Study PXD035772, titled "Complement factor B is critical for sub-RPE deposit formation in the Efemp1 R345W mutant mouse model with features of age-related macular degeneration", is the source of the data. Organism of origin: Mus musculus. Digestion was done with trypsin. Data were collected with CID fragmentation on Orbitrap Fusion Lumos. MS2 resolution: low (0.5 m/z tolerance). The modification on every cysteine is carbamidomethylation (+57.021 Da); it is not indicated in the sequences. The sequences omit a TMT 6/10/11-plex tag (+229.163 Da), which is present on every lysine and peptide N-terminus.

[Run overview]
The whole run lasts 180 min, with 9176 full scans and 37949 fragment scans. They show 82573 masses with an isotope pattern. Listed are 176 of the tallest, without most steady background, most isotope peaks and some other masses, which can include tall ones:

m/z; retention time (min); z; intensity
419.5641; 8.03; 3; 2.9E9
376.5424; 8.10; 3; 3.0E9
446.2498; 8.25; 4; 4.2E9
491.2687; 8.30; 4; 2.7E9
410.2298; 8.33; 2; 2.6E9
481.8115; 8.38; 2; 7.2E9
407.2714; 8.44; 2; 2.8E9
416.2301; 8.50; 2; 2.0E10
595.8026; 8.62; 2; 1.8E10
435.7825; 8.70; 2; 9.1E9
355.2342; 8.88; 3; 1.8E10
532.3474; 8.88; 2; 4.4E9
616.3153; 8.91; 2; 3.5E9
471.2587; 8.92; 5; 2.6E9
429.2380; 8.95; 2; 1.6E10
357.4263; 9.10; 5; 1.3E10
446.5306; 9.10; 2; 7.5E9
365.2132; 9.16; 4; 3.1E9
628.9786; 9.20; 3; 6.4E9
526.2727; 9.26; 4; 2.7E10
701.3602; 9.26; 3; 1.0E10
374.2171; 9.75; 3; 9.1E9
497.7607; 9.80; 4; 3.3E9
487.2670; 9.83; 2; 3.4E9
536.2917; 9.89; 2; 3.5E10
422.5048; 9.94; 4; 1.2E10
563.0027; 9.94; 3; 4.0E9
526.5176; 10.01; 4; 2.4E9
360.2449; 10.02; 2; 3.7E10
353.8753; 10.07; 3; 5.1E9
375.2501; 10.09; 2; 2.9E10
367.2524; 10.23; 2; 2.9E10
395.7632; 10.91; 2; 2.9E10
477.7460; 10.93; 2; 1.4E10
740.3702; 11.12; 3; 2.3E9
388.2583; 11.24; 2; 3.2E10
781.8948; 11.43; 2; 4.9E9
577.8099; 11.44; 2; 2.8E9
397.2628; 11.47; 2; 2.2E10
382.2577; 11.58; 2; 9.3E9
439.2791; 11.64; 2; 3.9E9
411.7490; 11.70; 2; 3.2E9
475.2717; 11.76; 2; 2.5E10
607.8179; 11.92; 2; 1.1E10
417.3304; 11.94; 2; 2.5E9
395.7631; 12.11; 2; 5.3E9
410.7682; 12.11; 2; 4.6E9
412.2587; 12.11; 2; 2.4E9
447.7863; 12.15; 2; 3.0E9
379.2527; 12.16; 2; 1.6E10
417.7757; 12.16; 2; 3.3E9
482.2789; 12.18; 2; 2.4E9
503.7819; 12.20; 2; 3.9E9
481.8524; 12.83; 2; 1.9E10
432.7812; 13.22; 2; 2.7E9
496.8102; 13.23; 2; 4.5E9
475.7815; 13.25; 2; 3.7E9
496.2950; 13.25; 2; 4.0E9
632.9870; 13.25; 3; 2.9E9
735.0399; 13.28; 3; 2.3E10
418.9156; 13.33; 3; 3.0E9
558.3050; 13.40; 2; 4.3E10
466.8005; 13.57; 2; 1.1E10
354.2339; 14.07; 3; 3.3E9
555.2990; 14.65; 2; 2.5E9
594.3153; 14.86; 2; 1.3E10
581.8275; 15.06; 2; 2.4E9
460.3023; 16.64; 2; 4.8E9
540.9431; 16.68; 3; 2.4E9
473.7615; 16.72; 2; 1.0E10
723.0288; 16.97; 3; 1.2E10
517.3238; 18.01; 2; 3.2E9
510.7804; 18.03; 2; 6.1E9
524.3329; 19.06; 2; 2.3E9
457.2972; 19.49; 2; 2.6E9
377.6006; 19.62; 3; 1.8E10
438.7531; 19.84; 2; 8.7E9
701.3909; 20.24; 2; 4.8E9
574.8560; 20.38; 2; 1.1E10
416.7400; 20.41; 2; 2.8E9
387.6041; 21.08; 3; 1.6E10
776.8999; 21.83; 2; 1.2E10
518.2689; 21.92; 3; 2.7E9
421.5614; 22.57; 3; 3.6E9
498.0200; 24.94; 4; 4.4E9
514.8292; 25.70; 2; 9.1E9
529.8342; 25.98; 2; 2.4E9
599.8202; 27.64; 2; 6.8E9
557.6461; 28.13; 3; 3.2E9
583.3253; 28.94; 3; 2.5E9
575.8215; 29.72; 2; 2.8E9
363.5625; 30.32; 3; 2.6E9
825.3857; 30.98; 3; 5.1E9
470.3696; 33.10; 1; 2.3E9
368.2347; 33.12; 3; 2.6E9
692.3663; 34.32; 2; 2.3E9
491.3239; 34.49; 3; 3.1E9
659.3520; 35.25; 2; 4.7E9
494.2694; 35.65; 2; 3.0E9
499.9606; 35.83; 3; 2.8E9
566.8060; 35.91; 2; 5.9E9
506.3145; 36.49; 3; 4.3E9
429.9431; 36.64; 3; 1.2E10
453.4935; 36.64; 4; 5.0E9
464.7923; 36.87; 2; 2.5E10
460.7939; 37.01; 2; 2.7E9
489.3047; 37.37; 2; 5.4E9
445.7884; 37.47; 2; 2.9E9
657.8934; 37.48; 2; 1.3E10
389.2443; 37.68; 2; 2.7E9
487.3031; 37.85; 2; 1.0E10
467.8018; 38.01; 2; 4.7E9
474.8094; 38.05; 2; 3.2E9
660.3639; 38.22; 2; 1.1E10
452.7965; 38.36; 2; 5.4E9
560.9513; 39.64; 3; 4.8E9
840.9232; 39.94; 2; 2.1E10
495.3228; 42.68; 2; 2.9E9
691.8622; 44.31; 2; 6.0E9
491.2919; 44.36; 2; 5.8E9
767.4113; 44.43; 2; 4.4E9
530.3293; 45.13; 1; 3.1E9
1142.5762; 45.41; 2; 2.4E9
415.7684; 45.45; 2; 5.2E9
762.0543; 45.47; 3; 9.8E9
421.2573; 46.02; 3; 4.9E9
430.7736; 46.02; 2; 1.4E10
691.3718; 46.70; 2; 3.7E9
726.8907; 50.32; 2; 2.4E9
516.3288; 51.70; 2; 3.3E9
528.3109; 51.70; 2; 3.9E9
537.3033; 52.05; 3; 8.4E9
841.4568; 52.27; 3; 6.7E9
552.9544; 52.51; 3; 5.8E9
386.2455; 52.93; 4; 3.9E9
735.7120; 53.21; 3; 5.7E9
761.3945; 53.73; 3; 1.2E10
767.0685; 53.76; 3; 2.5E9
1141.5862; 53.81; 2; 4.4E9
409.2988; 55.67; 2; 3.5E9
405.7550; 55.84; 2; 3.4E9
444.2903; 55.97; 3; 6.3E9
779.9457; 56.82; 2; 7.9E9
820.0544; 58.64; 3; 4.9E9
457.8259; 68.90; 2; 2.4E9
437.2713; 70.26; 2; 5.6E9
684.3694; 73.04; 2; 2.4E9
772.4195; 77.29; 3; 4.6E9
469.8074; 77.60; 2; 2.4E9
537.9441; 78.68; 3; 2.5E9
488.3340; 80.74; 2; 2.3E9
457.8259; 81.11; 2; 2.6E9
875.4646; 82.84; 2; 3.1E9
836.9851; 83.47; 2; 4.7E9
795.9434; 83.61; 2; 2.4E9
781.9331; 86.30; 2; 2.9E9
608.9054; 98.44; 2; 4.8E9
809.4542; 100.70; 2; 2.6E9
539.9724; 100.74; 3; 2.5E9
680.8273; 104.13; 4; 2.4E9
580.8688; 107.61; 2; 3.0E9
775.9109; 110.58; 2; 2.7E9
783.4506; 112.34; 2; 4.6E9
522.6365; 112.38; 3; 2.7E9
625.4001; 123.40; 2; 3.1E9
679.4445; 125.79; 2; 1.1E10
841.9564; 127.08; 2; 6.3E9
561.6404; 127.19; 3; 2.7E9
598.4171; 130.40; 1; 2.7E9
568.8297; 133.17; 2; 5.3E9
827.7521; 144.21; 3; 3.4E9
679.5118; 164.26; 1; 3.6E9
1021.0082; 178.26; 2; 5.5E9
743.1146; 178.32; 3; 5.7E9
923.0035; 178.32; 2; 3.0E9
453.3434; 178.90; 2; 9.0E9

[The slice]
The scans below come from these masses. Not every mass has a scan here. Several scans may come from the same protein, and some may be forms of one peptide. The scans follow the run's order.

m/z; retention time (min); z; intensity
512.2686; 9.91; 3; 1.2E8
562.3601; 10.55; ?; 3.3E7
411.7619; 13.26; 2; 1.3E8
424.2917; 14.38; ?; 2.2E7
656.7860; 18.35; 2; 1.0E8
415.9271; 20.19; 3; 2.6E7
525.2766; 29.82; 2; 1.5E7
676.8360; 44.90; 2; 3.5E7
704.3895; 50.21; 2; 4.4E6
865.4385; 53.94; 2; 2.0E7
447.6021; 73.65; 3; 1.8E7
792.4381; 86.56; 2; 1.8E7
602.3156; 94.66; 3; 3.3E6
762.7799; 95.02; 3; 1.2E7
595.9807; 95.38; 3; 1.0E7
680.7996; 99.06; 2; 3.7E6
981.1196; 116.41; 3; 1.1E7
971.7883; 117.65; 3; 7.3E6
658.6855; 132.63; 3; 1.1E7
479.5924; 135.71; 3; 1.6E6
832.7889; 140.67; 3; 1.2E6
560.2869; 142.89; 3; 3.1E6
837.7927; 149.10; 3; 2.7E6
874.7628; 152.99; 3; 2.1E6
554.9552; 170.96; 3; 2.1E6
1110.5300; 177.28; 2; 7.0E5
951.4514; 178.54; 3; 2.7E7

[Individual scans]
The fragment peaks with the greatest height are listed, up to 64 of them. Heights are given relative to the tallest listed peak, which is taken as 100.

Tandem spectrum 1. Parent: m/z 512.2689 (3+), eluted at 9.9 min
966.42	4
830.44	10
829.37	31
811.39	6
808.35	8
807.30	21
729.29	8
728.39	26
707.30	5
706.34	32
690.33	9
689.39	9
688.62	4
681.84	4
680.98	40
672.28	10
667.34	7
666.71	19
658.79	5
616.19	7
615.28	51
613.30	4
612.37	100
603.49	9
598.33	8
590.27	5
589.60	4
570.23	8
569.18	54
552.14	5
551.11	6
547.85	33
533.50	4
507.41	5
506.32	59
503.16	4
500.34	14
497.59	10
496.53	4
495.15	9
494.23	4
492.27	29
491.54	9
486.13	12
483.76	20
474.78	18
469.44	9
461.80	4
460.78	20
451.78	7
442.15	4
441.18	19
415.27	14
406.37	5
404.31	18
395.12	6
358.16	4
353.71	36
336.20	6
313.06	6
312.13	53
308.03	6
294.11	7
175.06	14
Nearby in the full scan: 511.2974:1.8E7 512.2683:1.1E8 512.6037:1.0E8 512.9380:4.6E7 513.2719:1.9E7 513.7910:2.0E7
Top hit: QQELTHQEHR (99%)
Ions assigned:
175.06	y1
312.13	y2
441.18	y3
569.18	y4
706.34	y5
353.71	y5^2
807.30	y6
404.31	y6^2
460.78	y7^2
358.16	b1
486.13	b2
615.28	b3
728.39	b4
829.37	b5
415.27	b5^2
966.42	b6
483.76	b6^2
547.85	b7^2
612.37	b8^2
680.98	b9^2
294.11	y2-H2O
395.12	y6-H2O^2
451.78	y7-H2O^2
598.33	b3-NH3
811.39	b5-H2O
406.37	b5-H2O^2
474.78	b6-H2O^2
603.49	b8-H2O^2
672.28	b9-NH3^2 or b9-H2O^2
506.32	p-H2O^3
442.15	y3 M+1
570.23	y4 M+1
616.19	b3 M+1
707.30	y5 M+1
729.29	b4 M+1
808.35	y6 M+1
830.44	b5 M+1

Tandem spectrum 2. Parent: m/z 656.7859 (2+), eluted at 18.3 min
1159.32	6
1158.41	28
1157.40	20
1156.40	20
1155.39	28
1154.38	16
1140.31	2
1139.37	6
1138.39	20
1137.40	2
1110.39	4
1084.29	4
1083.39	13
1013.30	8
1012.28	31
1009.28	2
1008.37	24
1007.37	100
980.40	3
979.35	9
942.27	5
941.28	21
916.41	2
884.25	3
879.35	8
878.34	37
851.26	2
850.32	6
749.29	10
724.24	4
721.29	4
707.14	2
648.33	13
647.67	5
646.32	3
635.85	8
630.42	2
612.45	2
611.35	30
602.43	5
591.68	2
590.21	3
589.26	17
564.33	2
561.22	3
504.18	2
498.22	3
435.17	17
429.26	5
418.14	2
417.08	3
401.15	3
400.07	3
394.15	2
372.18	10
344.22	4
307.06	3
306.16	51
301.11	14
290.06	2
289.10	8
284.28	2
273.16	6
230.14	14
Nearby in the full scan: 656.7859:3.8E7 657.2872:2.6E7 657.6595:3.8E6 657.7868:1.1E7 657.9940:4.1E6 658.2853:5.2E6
Top hit: AAGCCEEMR (99%)
Ions assigned:
306.16	y2
435.17	y3
564.33	y4
724.24	y5
884.25	y6
941.28	y7
1012.28	y8
301.11	b1
372.18	b2
429.26	b3
589.26	b4
749.29	b5
878.34	b6
1007.37	b7
1138.39	b8
289.10	y2-NH3
417.08	y3-H2O
273.16	a1
344.22	a2
401.15	a3
561.22	a4
721.29	a5
850.32	a6
979.35	a7
1110.39	a8
647.67	p-H2O^2
590.21	b4 M+1
879.35	b6 M+1
942.27	y7 M+1
1008.37	b7 M+1
1013.30	y8 M+1
1139.37	b8 M+1

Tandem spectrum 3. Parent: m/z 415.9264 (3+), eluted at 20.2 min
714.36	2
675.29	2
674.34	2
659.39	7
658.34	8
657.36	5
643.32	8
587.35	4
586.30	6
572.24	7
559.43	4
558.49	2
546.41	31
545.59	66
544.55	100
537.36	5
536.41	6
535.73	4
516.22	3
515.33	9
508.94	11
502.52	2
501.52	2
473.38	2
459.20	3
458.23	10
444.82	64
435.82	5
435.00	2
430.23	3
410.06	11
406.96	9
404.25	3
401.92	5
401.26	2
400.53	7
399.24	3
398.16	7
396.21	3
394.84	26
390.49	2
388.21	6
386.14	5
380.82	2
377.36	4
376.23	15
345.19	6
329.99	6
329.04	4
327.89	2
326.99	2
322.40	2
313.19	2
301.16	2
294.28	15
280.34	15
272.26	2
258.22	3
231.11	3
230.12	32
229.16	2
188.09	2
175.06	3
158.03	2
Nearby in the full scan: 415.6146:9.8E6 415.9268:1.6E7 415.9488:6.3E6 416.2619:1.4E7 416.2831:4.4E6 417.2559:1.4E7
Top hit: VENAARK (98%)
Ions assigned:
376.23	y1
394.84	y5^2
458.23	b2
572.24	b3
643.32	b4
714.36	b5
435.82	b6^2
515.33	y2-NH3
430.23	a2
410.06	p-H2O^3
377.36	y1 M+1
516.22	y2-NH3 M+1

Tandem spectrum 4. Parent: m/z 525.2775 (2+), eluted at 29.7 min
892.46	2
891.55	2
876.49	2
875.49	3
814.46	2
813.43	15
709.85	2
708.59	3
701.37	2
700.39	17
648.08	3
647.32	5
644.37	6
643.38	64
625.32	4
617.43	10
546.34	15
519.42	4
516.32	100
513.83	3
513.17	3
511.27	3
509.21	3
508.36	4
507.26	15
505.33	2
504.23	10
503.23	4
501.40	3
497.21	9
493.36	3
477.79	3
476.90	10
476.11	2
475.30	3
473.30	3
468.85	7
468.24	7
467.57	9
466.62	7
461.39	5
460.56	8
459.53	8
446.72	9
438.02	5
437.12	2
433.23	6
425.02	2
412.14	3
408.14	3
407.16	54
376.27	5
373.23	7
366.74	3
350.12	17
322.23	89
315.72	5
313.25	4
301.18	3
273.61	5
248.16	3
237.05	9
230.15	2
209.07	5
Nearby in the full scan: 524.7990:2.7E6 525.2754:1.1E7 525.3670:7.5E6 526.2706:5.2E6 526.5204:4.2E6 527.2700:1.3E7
Top hit: none found

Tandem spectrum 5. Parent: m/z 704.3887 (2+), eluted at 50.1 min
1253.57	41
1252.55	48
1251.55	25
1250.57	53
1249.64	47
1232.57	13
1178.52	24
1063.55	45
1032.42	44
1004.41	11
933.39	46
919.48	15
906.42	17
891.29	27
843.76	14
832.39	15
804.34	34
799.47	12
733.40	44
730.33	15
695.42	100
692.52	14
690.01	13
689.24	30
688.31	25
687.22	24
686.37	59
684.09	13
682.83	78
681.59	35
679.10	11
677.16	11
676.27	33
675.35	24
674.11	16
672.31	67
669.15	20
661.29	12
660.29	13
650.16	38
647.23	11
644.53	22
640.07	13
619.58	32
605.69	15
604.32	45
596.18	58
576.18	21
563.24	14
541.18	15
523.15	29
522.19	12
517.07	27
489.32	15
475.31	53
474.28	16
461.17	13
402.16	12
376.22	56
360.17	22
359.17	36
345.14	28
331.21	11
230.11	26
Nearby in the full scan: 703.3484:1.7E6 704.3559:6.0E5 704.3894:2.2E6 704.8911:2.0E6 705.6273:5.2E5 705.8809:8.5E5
Top hit: DGSSVEEVK (99%)
Ions assigned:
376.22	y1
475.31	y2
604.32	y3
733.40	y4
832.39	y5
919.48	y6
1063.55	y8
345.14	b1
402.16	b2
489.32	b3
576.18	b4
675.35	b5
804.34	b6
933.39	b7
1032.42	b8
461.17	a3
695.42	p-H2O^2

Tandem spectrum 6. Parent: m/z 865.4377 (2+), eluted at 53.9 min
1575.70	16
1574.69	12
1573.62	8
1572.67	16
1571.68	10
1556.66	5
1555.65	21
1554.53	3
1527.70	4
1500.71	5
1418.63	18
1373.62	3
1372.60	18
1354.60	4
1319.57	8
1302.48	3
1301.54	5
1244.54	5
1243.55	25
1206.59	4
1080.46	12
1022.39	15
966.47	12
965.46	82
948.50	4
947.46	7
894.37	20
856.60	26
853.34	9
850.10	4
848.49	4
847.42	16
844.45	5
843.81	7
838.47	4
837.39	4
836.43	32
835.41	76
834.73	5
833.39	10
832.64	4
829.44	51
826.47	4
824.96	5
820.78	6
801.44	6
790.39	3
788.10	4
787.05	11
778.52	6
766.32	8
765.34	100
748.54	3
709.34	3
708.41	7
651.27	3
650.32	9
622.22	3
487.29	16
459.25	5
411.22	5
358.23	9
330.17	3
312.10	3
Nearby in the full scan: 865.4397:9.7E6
Top hit: QEYDEAGPSIVHR (99%)
Ions assigned:
312.10	y2
411.22	y3
708.41	y6
836.43	y8
965.46	y9
1080.46	y10
1243.55	y11
1372.60	y12
358.23	b1
487.29	b2
650.32	b3
894.37	b5
1022.39	b7
1206.59	b9
1319.57	b10
1418.63	b11
1555.65	b12
1354.60	y12-H2O
1301.54	b10-H2O
330.17	a1
459.25	a2
1527.70	a12
765.34	y7 or b4
856.60	p-H2O^2
651.27	b3 M+1
709.34	y6 M+1
837.39	y8 M+1
966.47	y9 M+1
1244.54	y11 M+1
1373.62	y12 M+1
1556.66	b12 M+1

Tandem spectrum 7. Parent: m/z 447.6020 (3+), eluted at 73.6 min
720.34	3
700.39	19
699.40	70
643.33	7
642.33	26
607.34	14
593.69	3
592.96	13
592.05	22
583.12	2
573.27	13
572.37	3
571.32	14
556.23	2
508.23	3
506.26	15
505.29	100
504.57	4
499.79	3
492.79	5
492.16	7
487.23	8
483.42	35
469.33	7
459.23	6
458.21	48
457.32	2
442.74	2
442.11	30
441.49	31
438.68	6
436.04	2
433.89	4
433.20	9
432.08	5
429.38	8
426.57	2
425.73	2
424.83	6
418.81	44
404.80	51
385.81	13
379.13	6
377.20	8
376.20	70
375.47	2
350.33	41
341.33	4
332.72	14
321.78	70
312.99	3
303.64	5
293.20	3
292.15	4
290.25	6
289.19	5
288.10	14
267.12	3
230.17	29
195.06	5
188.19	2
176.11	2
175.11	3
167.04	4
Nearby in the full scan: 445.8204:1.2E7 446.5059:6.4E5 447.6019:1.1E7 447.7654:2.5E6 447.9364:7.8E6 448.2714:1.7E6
Top hit: IDLAGHEK (99%)
Ions assigned:
376.20	y1
505.29	y2
385.81	y5^2
499.79	y7^2
458.21	b2
571.32	b3
321.78	b4^2
418.81	b6^2
483.42	b7^2
487.23	y2-H2O
433.20	y6-H2O^2
350.33	y4^2 or b5^2
642.33	y3 or b4
699.40	y4 or b5
377.20	y1 M+1
459.23	b2 M+1
506.26	y2 M+1
572.37	b3 M+1

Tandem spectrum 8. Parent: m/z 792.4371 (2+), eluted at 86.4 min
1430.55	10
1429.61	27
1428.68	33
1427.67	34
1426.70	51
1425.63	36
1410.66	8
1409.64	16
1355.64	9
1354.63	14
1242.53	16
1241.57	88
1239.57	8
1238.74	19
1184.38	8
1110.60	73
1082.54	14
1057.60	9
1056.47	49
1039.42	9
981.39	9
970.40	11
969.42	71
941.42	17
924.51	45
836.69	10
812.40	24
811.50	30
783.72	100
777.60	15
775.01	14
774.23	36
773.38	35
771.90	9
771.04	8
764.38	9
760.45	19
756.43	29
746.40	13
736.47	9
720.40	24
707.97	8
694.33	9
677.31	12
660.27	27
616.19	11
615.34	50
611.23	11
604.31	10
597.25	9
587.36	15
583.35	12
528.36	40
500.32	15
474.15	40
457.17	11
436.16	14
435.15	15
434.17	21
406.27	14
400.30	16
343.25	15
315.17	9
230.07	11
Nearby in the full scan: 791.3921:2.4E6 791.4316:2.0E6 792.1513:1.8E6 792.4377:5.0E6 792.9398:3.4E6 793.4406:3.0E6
Top hit: LGQSPVLGEQGNR (99%)
Ions assigned:
474.15	y4
660.27	y6
773.38	y7
969.42	y9
1056.47	y10
1241.57	y12
343.25	b1
400.30	b2
528.36	b3
615.34	b4
811.50	b6
924.51	b7
1110.60	b9
1238.74	b10
1409.64	b12
457.17	y4-NH3
597.25	b4-H2O
694.33	b5-H2O
315.17	a1
500.32	a3
587.36	a4
783.72	p-H2O^2
616.19	b4 M+1
970.40	y9 M+1
1057.60	y10 M+1
1239.57	b10 M+1
1242.53	y12 M+1
1410.66	b12 M+1

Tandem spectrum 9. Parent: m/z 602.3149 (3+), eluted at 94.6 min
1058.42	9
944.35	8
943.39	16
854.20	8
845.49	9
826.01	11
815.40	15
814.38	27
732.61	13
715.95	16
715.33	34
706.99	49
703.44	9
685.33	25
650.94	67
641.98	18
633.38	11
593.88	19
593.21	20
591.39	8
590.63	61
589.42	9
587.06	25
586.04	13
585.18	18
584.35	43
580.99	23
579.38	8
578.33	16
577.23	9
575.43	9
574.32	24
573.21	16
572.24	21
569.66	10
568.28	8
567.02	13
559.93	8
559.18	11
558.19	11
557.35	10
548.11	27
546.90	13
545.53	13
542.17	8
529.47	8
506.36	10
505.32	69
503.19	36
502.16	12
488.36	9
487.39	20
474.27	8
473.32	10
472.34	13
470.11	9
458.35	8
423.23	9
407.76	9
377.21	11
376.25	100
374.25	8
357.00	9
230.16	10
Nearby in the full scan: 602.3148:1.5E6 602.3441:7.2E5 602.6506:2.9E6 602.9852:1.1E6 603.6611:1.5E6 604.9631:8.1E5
Top hit: DLNLEEDNQEK (99%)
Ions assigned:
376.25	y1
505.32	y2
633.38	y3
374.25	y4^2
458.35	b2
572.24	b3
685.33	b4
814.38	b5
407.76	b5^2
943.39	b6
472.34	b6^2
1058.42	b7
650.94	b9^2
715.33	b10^2
377.21	y1 M+1
506.36	y2 M+1
815.40	b5 M+1
944.35	b6 M+1

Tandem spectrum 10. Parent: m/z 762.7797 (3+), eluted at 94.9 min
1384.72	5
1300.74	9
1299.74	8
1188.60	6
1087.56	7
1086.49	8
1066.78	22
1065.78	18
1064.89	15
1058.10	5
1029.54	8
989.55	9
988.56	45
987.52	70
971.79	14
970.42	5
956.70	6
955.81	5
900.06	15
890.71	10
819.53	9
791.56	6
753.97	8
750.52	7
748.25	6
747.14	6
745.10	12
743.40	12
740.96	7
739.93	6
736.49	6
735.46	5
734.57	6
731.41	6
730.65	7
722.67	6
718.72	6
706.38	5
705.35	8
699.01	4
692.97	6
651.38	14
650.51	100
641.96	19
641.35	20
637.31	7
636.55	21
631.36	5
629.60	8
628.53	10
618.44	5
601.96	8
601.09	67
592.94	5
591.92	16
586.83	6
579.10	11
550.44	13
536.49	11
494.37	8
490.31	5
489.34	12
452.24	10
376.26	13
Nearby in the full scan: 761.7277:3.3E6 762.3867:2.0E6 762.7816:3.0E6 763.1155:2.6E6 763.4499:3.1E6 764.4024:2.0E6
Top hit: DSNKPVTVPANSEIK (99%)
Ions assigned:
376.26	y1
489.34	y2
618.44	y3
705.35	y4
819.53	y5
987.52	y7
494.37	y7^2
1086.49	y8
971.79	y14^2
452.24	b4^2
550.44	b6^2
601.09	b7^2
1299.74	b8
650.51	b8^2
699.01	b9^2
734.57	b10^2
791.56	b11^2
591.92	b7-H2O^2
641.35	b8-H2O^2
890.71	b13-H2O^2
490.31	y2 M+1
988.56	y7 M+1
1087.56	y8 M+1

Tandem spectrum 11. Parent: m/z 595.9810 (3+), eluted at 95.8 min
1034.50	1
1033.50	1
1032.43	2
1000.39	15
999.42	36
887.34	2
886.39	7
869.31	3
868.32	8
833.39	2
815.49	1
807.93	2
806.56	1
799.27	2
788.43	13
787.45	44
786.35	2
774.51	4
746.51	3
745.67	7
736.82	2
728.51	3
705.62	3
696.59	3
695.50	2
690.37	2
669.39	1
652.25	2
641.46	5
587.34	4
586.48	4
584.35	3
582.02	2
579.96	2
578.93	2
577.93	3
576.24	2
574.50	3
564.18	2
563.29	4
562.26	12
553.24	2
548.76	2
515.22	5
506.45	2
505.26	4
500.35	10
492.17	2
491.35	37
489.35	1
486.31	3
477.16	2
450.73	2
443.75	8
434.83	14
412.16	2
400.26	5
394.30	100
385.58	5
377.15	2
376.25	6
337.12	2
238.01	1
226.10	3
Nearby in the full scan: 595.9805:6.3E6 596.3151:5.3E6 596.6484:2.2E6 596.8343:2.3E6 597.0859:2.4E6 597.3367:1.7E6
Top hit: QMYM[Oxidation]SLPQGEK (95%)
Ions assigned:
376.25	y1
505.26	y2
562.26	y3
690.37	y4
787.45	y5
394.30	y5^2
652.25	b3
799.27	b4
886.39	b5
443.75	b5^2
999.42	b6
500.35	b6^2
868.32	b5-H2O
434.83	b5-H2O^2
491.35	b6-H2O^2
377.15	y1 M+1
563.29	y3 M+1
788.43	y5 M+1
887.34	b5 M+1
1000.39	b6 M+1

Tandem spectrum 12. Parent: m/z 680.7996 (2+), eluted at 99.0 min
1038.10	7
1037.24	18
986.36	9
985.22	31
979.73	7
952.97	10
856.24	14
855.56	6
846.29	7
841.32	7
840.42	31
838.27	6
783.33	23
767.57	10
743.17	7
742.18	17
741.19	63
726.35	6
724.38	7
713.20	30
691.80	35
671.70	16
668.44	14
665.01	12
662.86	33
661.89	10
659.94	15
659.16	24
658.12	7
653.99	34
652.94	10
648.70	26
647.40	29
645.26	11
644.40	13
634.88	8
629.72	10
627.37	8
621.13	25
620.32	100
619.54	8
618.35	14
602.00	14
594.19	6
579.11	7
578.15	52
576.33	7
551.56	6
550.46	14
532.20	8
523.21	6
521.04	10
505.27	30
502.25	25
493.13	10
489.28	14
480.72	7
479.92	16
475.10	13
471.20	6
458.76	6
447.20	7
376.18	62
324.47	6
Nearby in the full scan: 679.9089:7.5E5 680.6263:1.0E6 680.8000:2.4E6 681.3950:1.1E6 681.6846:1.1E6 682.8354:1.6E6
Top hit: unassigned

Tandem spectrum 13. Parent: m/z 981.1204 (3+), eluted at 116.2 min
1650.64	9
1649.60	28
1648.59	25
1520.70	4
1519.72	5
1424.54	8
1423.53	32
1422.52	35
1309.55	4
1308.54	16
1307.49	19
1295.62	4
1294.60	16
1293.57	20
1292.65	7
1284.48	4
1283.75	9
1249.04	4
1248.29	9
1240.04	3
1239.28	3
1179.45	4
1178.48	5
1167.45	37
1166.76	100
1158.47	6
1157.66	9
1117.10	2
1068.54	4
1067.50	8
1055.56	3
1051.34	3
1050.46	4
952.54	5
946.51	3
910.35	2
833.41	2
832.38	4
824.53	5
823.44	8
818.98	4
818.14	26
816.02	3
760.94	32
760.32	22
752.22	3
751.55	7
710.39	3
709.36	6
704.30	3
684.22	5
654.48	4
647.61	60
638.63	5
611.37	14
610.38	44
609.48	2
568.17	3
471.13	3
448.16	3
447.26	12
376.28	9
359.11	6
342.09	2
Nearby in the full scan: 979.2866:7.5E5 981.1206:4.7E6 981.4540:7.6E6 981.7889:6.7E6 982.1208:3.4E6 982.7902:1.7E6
Top hit: EPTM[Oxidation]QW[Dioxidation]QEDPEPEDENVYAK (70%); or EP[Oxidation]TMQW[Dioxidation]QEDPEPEDENVYAK (20%)
Ions assigned, assuming the first:
376.28	y1
447.26	y2
610.38	y3
709.36	y4
823.44	y5
952.54	y6
1067.50	y7
1293.57	y9
647.61	y9^2
1519.72	y11
818.14	y12^2
946.51	y14^2
1055.56	y15^2
359.11	b1
704.30	b4
832.38	b5
1307.49	b8
1422.52	b9
1648.59	b11
1117.10	b16^2
1166.76	b17^2
1248.29	b18^2
1283.75	b19^2
1157.66	b17-H2O^2
760.32	y11^2 or b10^2
448.16	y2 M+1
611.37	y3 M+1
710.39	y4 M+1
824.53	y5 M+1
833.41	b5 M+1
1068.54	y7 M+1
1294.60	y9 M+1
1308.54	b8 M+1
1423.53	b9 M+1
1520.70	y11 M+1
1649.60	b11 M+1

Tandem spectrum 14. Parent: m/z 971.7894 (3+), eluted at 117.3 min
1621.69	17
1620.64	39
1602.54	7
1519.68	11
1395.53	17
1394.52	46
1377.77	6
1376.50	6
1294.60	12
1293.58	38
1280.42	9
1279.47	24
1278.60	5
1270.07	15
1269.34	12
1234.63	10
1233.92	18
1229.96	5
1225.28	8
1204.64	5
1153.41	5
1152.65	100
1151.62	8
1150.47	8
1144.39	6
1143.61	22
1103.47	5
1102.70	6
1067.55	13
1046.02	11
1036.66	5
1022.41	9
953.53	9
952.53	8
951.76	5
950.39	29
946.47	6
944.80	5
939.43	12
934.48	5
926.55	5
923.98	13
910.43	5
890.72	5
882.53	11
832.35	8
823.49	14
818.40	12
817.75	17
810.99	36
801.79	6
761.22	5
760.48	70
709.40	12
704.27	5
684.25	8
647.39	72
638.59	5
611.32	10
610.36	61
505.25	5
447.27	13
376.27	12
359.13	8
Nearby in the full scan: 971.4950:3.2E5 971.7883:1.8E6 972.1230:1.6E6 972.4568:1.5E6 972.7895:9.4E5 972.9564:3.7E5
Top hit: EPTM[Oxidation]QW[Trp->Kynurenin]QEDPEPEDENVYAK (65%); or EP[Oxidation]TMQW[Trp->Kynurenin]QEDPEPEDENVYAK (25%)
Ions assigned, assuming the first:
376.27	y1
447.27	y2
610.36	y3
709.40	y4
823.49	y5
952.53	y6
1067.55	y7
1293.58	y9
647.39	y9^2
1519.68	y11
760.48	y11^2
817.75	y12^2
882.53	y13^2
946.47	y14^2
359.13	b1
704.27	b4
832.35	b5
1022.41	b6
1150.47	b7
1279.47	b8
1394.52	b9
1620.64	b11
810.99	b11^2
923.98	b13^2
1046.02	b15^2
1152.65	b17^2
1233.92	b18^2
934.48	y6-H2O
1376.50	b9-H2O
801.79	b11-H2O^2
1143.61	b17-H2O^2
611.32	y3 M+1
1151.62	b7 M+1
1280.42	b8 M+1
1294.60	y9 M+1
1395.53	b9 M+1
1621.69	b11 M+1

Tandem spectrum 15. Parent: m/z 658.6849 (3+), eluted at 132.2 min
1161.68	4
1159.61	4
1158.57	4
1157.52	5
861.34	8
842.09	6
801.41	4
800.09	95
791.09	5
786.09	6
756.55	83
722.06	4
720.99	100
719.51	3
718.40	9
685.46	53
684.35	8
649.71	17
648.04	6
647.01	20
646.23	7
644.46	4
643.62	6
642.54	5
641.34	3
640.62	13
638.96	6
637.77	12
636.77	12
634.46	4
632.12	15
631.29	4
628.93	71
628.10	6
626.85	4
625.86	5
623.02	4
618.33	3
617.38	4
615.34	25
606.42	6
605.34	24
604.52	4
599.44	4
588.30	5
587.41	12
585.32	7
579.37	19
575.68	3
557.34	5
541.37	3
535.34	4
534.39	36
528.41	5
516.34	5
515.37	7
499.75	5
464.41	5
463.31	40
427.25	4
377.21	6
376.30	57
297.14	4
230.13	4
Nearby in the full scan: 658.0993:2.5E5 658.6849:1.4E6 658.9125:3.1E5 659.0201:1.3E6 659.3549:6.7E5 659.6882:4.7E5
Top hit: EEEEDPAQVLAASK (99%)
Ions assigned:
376.30	y1
463.31	y2
534.39	y3
605.34	y4
718.40	y5
557.34	y9^2
615.34	y10^2
617.38	b3
861.34	b5
515.37	b7^2
1157.52	b8
579.37	b8^2
628.93	b9^2
685.46	b10^2
720.99	b11^2
756.55	b12^2
800.09	b13^2
587.41	y4-H2O
377.21	y1 M+1
464.41	y2 M+1
535.34	y3 M+1
588.30	y4-H2O M+1
606.42	y4 M+1
719.51	y5 M+1
1158.57	b8 M+1

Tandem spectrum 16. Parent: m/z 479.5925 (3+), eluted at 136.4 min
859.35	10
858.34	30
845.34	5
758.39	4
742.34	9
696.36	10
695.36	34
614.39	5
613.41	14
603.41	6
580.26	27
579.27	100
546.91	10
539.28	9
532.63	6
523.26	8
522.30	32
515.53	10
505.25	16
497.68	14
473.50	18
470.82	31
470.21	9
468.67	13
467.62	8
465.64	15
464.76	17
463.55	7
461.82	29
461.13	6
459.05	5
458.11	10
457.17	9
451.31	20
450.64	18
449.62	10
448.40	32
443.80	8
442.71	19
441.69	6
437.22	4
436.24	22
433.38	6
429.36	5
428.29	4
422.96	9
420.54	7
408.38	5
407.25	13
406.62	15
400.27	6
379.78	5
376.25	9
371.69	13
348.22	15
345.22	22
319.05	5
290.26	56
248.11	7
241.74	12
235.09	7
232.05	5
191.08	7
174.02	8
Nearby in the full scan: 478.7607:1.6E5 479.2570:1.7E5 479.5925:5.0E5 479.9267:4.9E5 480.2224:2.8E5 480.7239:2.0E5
Top hit: AFGW[Trp->Kynurenin]YPHLGR (90%)
Ions assigned:
232.05	y2
345.22	y3
241.74	y4^2
579.27	y5
290.26	y5^2
742.34	y6
371.69	y6^2
448.40	b2
505.25	b3
695.36	b4
858.34	b5
546.91	b7^2
603.41	b8^2
580.26	y5 M+1
696.36	b4 M+1
859.35	b5 M+1

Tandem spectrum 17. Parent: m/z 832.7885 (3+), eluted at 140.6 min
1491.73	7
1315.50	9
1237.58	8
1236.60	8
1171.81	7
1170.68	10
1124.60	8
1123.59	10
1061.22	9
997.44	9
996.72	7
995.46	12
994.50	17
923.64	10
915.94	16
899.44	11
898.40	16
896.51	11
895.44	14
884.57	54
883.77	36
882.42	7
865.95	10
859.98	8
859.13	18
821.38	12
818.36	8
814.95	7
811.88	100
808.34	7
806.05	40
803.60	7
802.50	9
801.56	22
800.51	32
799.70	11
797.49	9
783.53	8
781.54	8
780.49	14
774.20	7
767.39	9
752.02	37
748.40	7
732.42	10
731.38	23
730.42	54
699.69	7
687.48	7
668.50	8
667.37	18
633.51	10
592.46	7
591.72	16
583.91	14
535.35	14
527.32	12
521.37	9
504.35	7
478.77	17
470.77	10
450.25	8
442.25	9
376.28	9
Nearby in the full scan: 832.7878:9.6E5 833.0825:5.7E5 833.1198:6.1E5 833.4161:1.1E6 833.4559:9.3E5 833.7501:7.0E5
Top hit: LGQSDPAPLQHQ[Deamidated]VDIYQK (90%)
Ions assigned:
376.28	y1
504.35	y2
667.37	y3
780.49	y4
895.44	y5
994.50	y6
1123.59	y7
883.77	y13^2
699.69	y16^3
730.42	b5
898.40	b7
1236.60	b10
687.48	b11^2
752.02	b12^2
859.13	b14^2
915.94	b15^2
997.44	b16^2
1061.22	b17^2
668.50	y3 M+1
731.38	b5 M+1
781.54	y4 M+1
899.44	b7 M+1
1124.60	y7 M+1

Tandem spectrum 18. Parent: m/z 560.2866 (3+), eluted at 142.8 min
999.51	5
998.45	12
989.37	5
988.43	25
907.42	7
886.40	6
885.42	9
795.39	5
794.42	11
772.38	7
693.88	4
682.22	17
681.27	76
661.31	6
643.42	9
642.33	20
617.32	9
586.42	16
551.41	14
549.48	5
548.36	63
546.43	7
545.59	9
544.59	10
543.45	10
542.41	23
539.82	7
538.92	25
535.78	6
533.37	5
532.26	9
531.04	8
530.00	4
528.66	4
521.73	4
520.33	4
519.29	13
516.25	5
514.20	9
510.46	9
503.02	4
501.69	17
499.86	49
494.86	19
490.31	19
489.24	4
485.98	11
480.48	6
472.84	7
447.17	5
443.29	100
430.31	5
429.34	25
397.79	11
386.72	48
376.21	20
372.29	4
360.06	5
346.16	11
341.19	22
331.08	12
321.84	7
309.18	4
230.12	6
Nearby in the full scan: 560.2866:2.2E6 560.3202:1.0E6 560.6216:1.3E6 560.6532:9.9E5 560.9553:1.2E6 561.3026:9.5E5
Top hit: FHEEILPM[Oxidation]FDR (98%)
Ions assigned:
681.27	y5
341.19	y5^2
794.42	y6
397.79	y6^2
907.42	y7
514.20	b2
772.38	b4
386.72	b4^2
885.42	b5
443.29	b5^2
998.45	b6
499.86	b6^2
548.36	b7^2
682.22	y5 M+1
795.39	y6 M+1
886.40	b5 M+1
999.51	b6 M+1

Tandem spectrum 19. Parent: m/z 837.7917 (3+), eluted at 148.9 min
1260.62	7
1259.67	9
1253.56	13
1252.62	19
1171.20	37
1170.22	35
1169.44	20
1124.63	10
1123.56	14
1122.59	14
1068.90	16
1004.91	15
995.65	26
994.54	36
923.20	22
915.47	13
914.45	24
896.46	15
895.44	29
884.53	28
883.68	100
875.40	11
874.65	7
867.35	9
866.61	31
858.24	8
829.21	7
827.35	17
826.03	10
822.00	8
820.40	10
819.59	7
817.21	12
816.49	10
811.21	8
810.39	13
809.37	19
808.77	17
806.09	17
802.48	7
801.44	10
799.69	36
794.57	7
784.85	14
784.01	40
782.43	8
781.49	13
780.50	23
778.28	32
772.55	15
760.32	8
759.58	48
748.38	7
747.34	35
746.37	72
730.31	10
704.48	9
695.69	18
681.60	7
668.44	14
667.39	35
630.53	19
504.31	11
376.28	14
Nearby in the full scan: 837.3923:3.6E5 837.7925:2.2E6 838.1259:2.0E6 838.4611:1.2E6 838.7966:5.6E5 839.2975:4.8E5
Top hit: unassigned

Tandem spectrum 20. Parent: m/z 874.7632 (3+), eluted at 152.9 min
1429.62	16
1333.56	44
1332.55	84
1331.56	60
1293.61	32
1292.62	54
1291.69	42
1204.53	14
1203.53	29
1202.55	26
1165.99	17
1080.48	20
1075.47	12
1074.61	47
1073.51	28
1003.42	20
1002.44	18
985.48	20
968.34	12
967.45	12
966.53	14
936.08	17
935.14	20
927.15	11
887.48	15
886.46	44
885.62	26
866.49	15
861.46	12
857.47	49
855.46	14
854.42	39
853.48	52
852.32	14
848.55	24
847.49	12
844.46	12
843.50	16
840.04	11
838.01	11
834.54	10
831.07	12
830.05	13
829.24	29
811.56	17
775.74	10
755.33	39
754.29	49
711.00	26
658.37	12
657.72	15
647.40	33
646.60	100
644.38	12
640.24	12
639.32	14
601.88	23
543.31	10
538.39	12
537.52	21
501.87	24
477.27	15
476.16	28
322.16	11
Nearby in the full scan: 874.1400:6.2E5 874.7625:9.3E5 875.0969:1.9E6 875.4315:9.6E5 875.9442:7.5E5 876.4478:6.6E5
Top hit: IEATDQDAEEPNNLVDYSITR (99%)
Ions assigned:
476.16	y4
639.32	y5
754.29	y6
853.48	y7
966.53	y8
1080.48	y9
1291.69	y11
646.60	y11^2
711.00	y12^2
775.74	y13^2
543.31	b3
644.38	b4
1002.44	b7
1073.51	b8
1202.55	b9
1331.56	b10
829.24	b13^2
885.62	b14^2
935.14	b15^2
985.48	b7-NH3

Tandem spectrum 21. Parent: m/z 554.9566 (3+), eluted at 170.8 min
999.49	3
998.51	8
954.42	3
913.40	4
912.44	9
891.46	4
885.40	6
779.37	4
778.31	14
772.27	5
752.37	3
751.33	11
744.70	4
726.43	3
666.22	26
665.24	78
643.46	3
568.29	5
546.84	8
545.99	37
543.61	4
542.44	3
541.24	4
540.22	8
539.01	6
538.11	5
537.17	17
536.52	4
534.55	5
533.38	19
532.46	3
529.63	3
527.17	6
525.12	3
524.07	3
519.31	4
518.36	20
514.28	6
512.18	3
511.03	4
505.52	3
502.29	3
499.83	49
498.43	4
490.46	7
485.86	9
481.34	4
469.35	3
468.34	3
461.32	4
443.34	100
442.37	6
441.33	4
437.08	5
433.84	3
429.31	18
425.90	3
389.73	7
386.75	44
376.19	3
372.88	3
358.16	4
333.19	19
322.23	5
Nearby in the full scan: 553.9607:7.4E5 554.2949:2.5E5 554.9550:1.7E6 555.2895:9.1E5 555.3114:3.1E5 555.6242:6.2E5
Compared with scan 18, the neutral mass is about 15.99 Da lighter. Recurring here: that scan's b2, b4, b4^2, b5, b5^2, b6 and b6^2. Moved by the same mass, divided by the ion's charge: scan 18's y5 to 665.24, y5^2 to 333.19, y6 to 778.31, y6^2 to 389.73, y7 to 891.46.
Top hit: FHEEILPMFDR (99%)
Ions assigned:
568.29	y4
665.24	y5
333.19	y5^2
778.31	y6
389.73	y6^2
891.46	y7
514.28	b2
772.27	b4
386.75	b4^2
885.40	b5
443.34	b5^2
998.51	b6
499.83	b6^2
666.22	y5 M+1
779.37	y6 M+1
999.49	b6 M+1

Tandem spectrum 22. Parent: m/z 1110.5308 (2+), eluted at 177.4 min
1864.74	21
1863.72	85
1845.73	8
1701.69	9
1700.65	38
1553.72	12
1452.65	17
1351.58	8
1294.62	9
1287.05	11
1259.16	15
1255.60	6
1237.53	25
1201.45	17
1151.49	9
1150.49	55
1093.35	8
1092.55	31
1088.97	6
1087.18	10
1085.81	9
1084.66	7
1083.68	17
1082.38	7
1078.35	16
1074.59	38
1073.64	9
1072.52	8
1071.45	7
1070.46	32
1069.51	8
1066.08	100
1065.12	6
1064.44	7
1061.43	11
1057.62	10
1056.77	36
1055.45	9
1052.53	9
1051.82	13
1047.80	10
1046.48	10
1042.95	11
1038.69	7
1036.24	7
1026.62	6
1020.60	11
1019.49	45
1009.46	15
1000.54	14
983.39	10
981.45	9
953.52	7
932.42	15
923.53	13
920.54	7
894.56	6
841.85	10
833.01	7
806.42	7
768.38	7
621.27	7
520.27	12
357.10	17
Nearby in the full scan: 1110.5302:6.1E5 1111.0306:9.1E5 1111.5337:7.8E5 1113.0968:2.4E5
Top hit: DLYANNVMSGGTTM[Oxidation]YPGIA (99%)
Ions assigned:
357.10	y4
520.27	y5
768.38	y7
983.39	y10
1070.46	y11
1201.45	y12
621.27	b3
806.42	b5
920.54	b6
1019.49	b7
1150.49	b8
1237.53	b9
1294.62	b10
1351.58	b11
1452.65	b12
1553.72	b13
1700.65	b14
1863.72	b15
1845.73	b15-H2O
1020.60	b7 M+1
1071.45	y11 M+1
1151.49	b8 M+1
1701.69	b14 M+1
1864.74	b15 M+1

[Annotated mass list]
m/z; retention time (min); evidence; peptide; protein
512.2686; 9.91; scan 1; QQELTHQEHR; Vcl
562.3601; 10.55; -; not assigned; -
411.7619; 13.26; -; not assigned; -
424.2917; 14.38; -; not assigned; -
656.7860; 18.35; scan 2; AAGCCEEMR; Angptl7
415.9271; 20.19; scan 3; VENAARK; Vcl
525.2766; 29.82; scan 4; not assigned; -
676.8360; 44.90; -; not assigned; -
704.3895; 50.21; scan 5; DGSSVEEVK; Nasp
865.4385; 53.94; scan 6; QEYDEAGPSIVHR; Acta1 (or a close relative)
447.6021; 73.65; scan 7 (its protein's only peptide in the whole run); IDLAGHEK; Gtpbp1 (rests on one peptide)
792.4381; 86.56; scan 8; LGQSPVLGEQGNR; Lamb3
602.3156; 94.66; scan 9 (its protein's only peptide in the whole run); DLNLEEDNQEK; Ifi205a (rests on one peptide)
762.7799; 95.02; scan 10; DSNKPVTVPANSEIK; Zfp638
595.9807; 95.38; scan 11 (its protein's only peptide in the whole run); QMYM[Oxidation]SLPQGEK; Glul (rests on one peptide)
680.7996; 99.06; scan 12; not assigned; -
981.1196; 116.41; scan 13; EPTM[Oxidation]QW[Dioxidation]QEDPEPEDENVYAK (site uncertain); Ndufb11
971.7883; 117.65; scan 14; EPTM[Oxidation]QW[Trp->Kynurenin]QEDPEPEDENVYAK (site uncertain); Ndufb11
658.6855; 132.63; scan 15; EEEEDPAQVLAASK; Mindy2
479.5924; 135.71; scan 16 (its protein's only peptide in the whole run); AFGW[Trp->Kynurenin]YPHLGR; Mfge8 (rests on one peptide)
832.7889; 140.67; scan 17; LGQSDPAPLQHQ[Deamidated]VDIYQK; Tkt
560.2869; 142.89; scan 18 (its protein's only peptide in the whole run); FHEEILPM[Oxidation]FDR; Pde6b (rests on one peptide)
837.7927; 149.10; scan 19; not assigned; -
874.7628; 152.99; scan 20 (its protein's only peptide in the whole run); IEATDQDAEEPNNLVDYSITR; Cdhr1 (rests on one peptide)
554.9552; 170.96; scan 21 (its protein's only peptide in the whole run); FHEEILPMFDR; Pde6b (rests on one peptide)
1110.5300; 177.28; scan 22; DLYANNVMSGGTTM[Oxidation]YPGIA; Acta1
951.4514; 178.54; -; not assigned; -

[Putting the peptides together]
- Scans 1 and 3: 2 peptides of Vinculin (Vcl, Q64727). These scans cover residues 179-188 and 367-373 of its 1066 residues.
- Scans 6 and 22: 2 peptides of Actin, alpha skeletal muscle (Acta1, P68134). These scans cover residues 294-312 and 362-374 of its 377 residues. 1 of the peptides could also come from a close relative.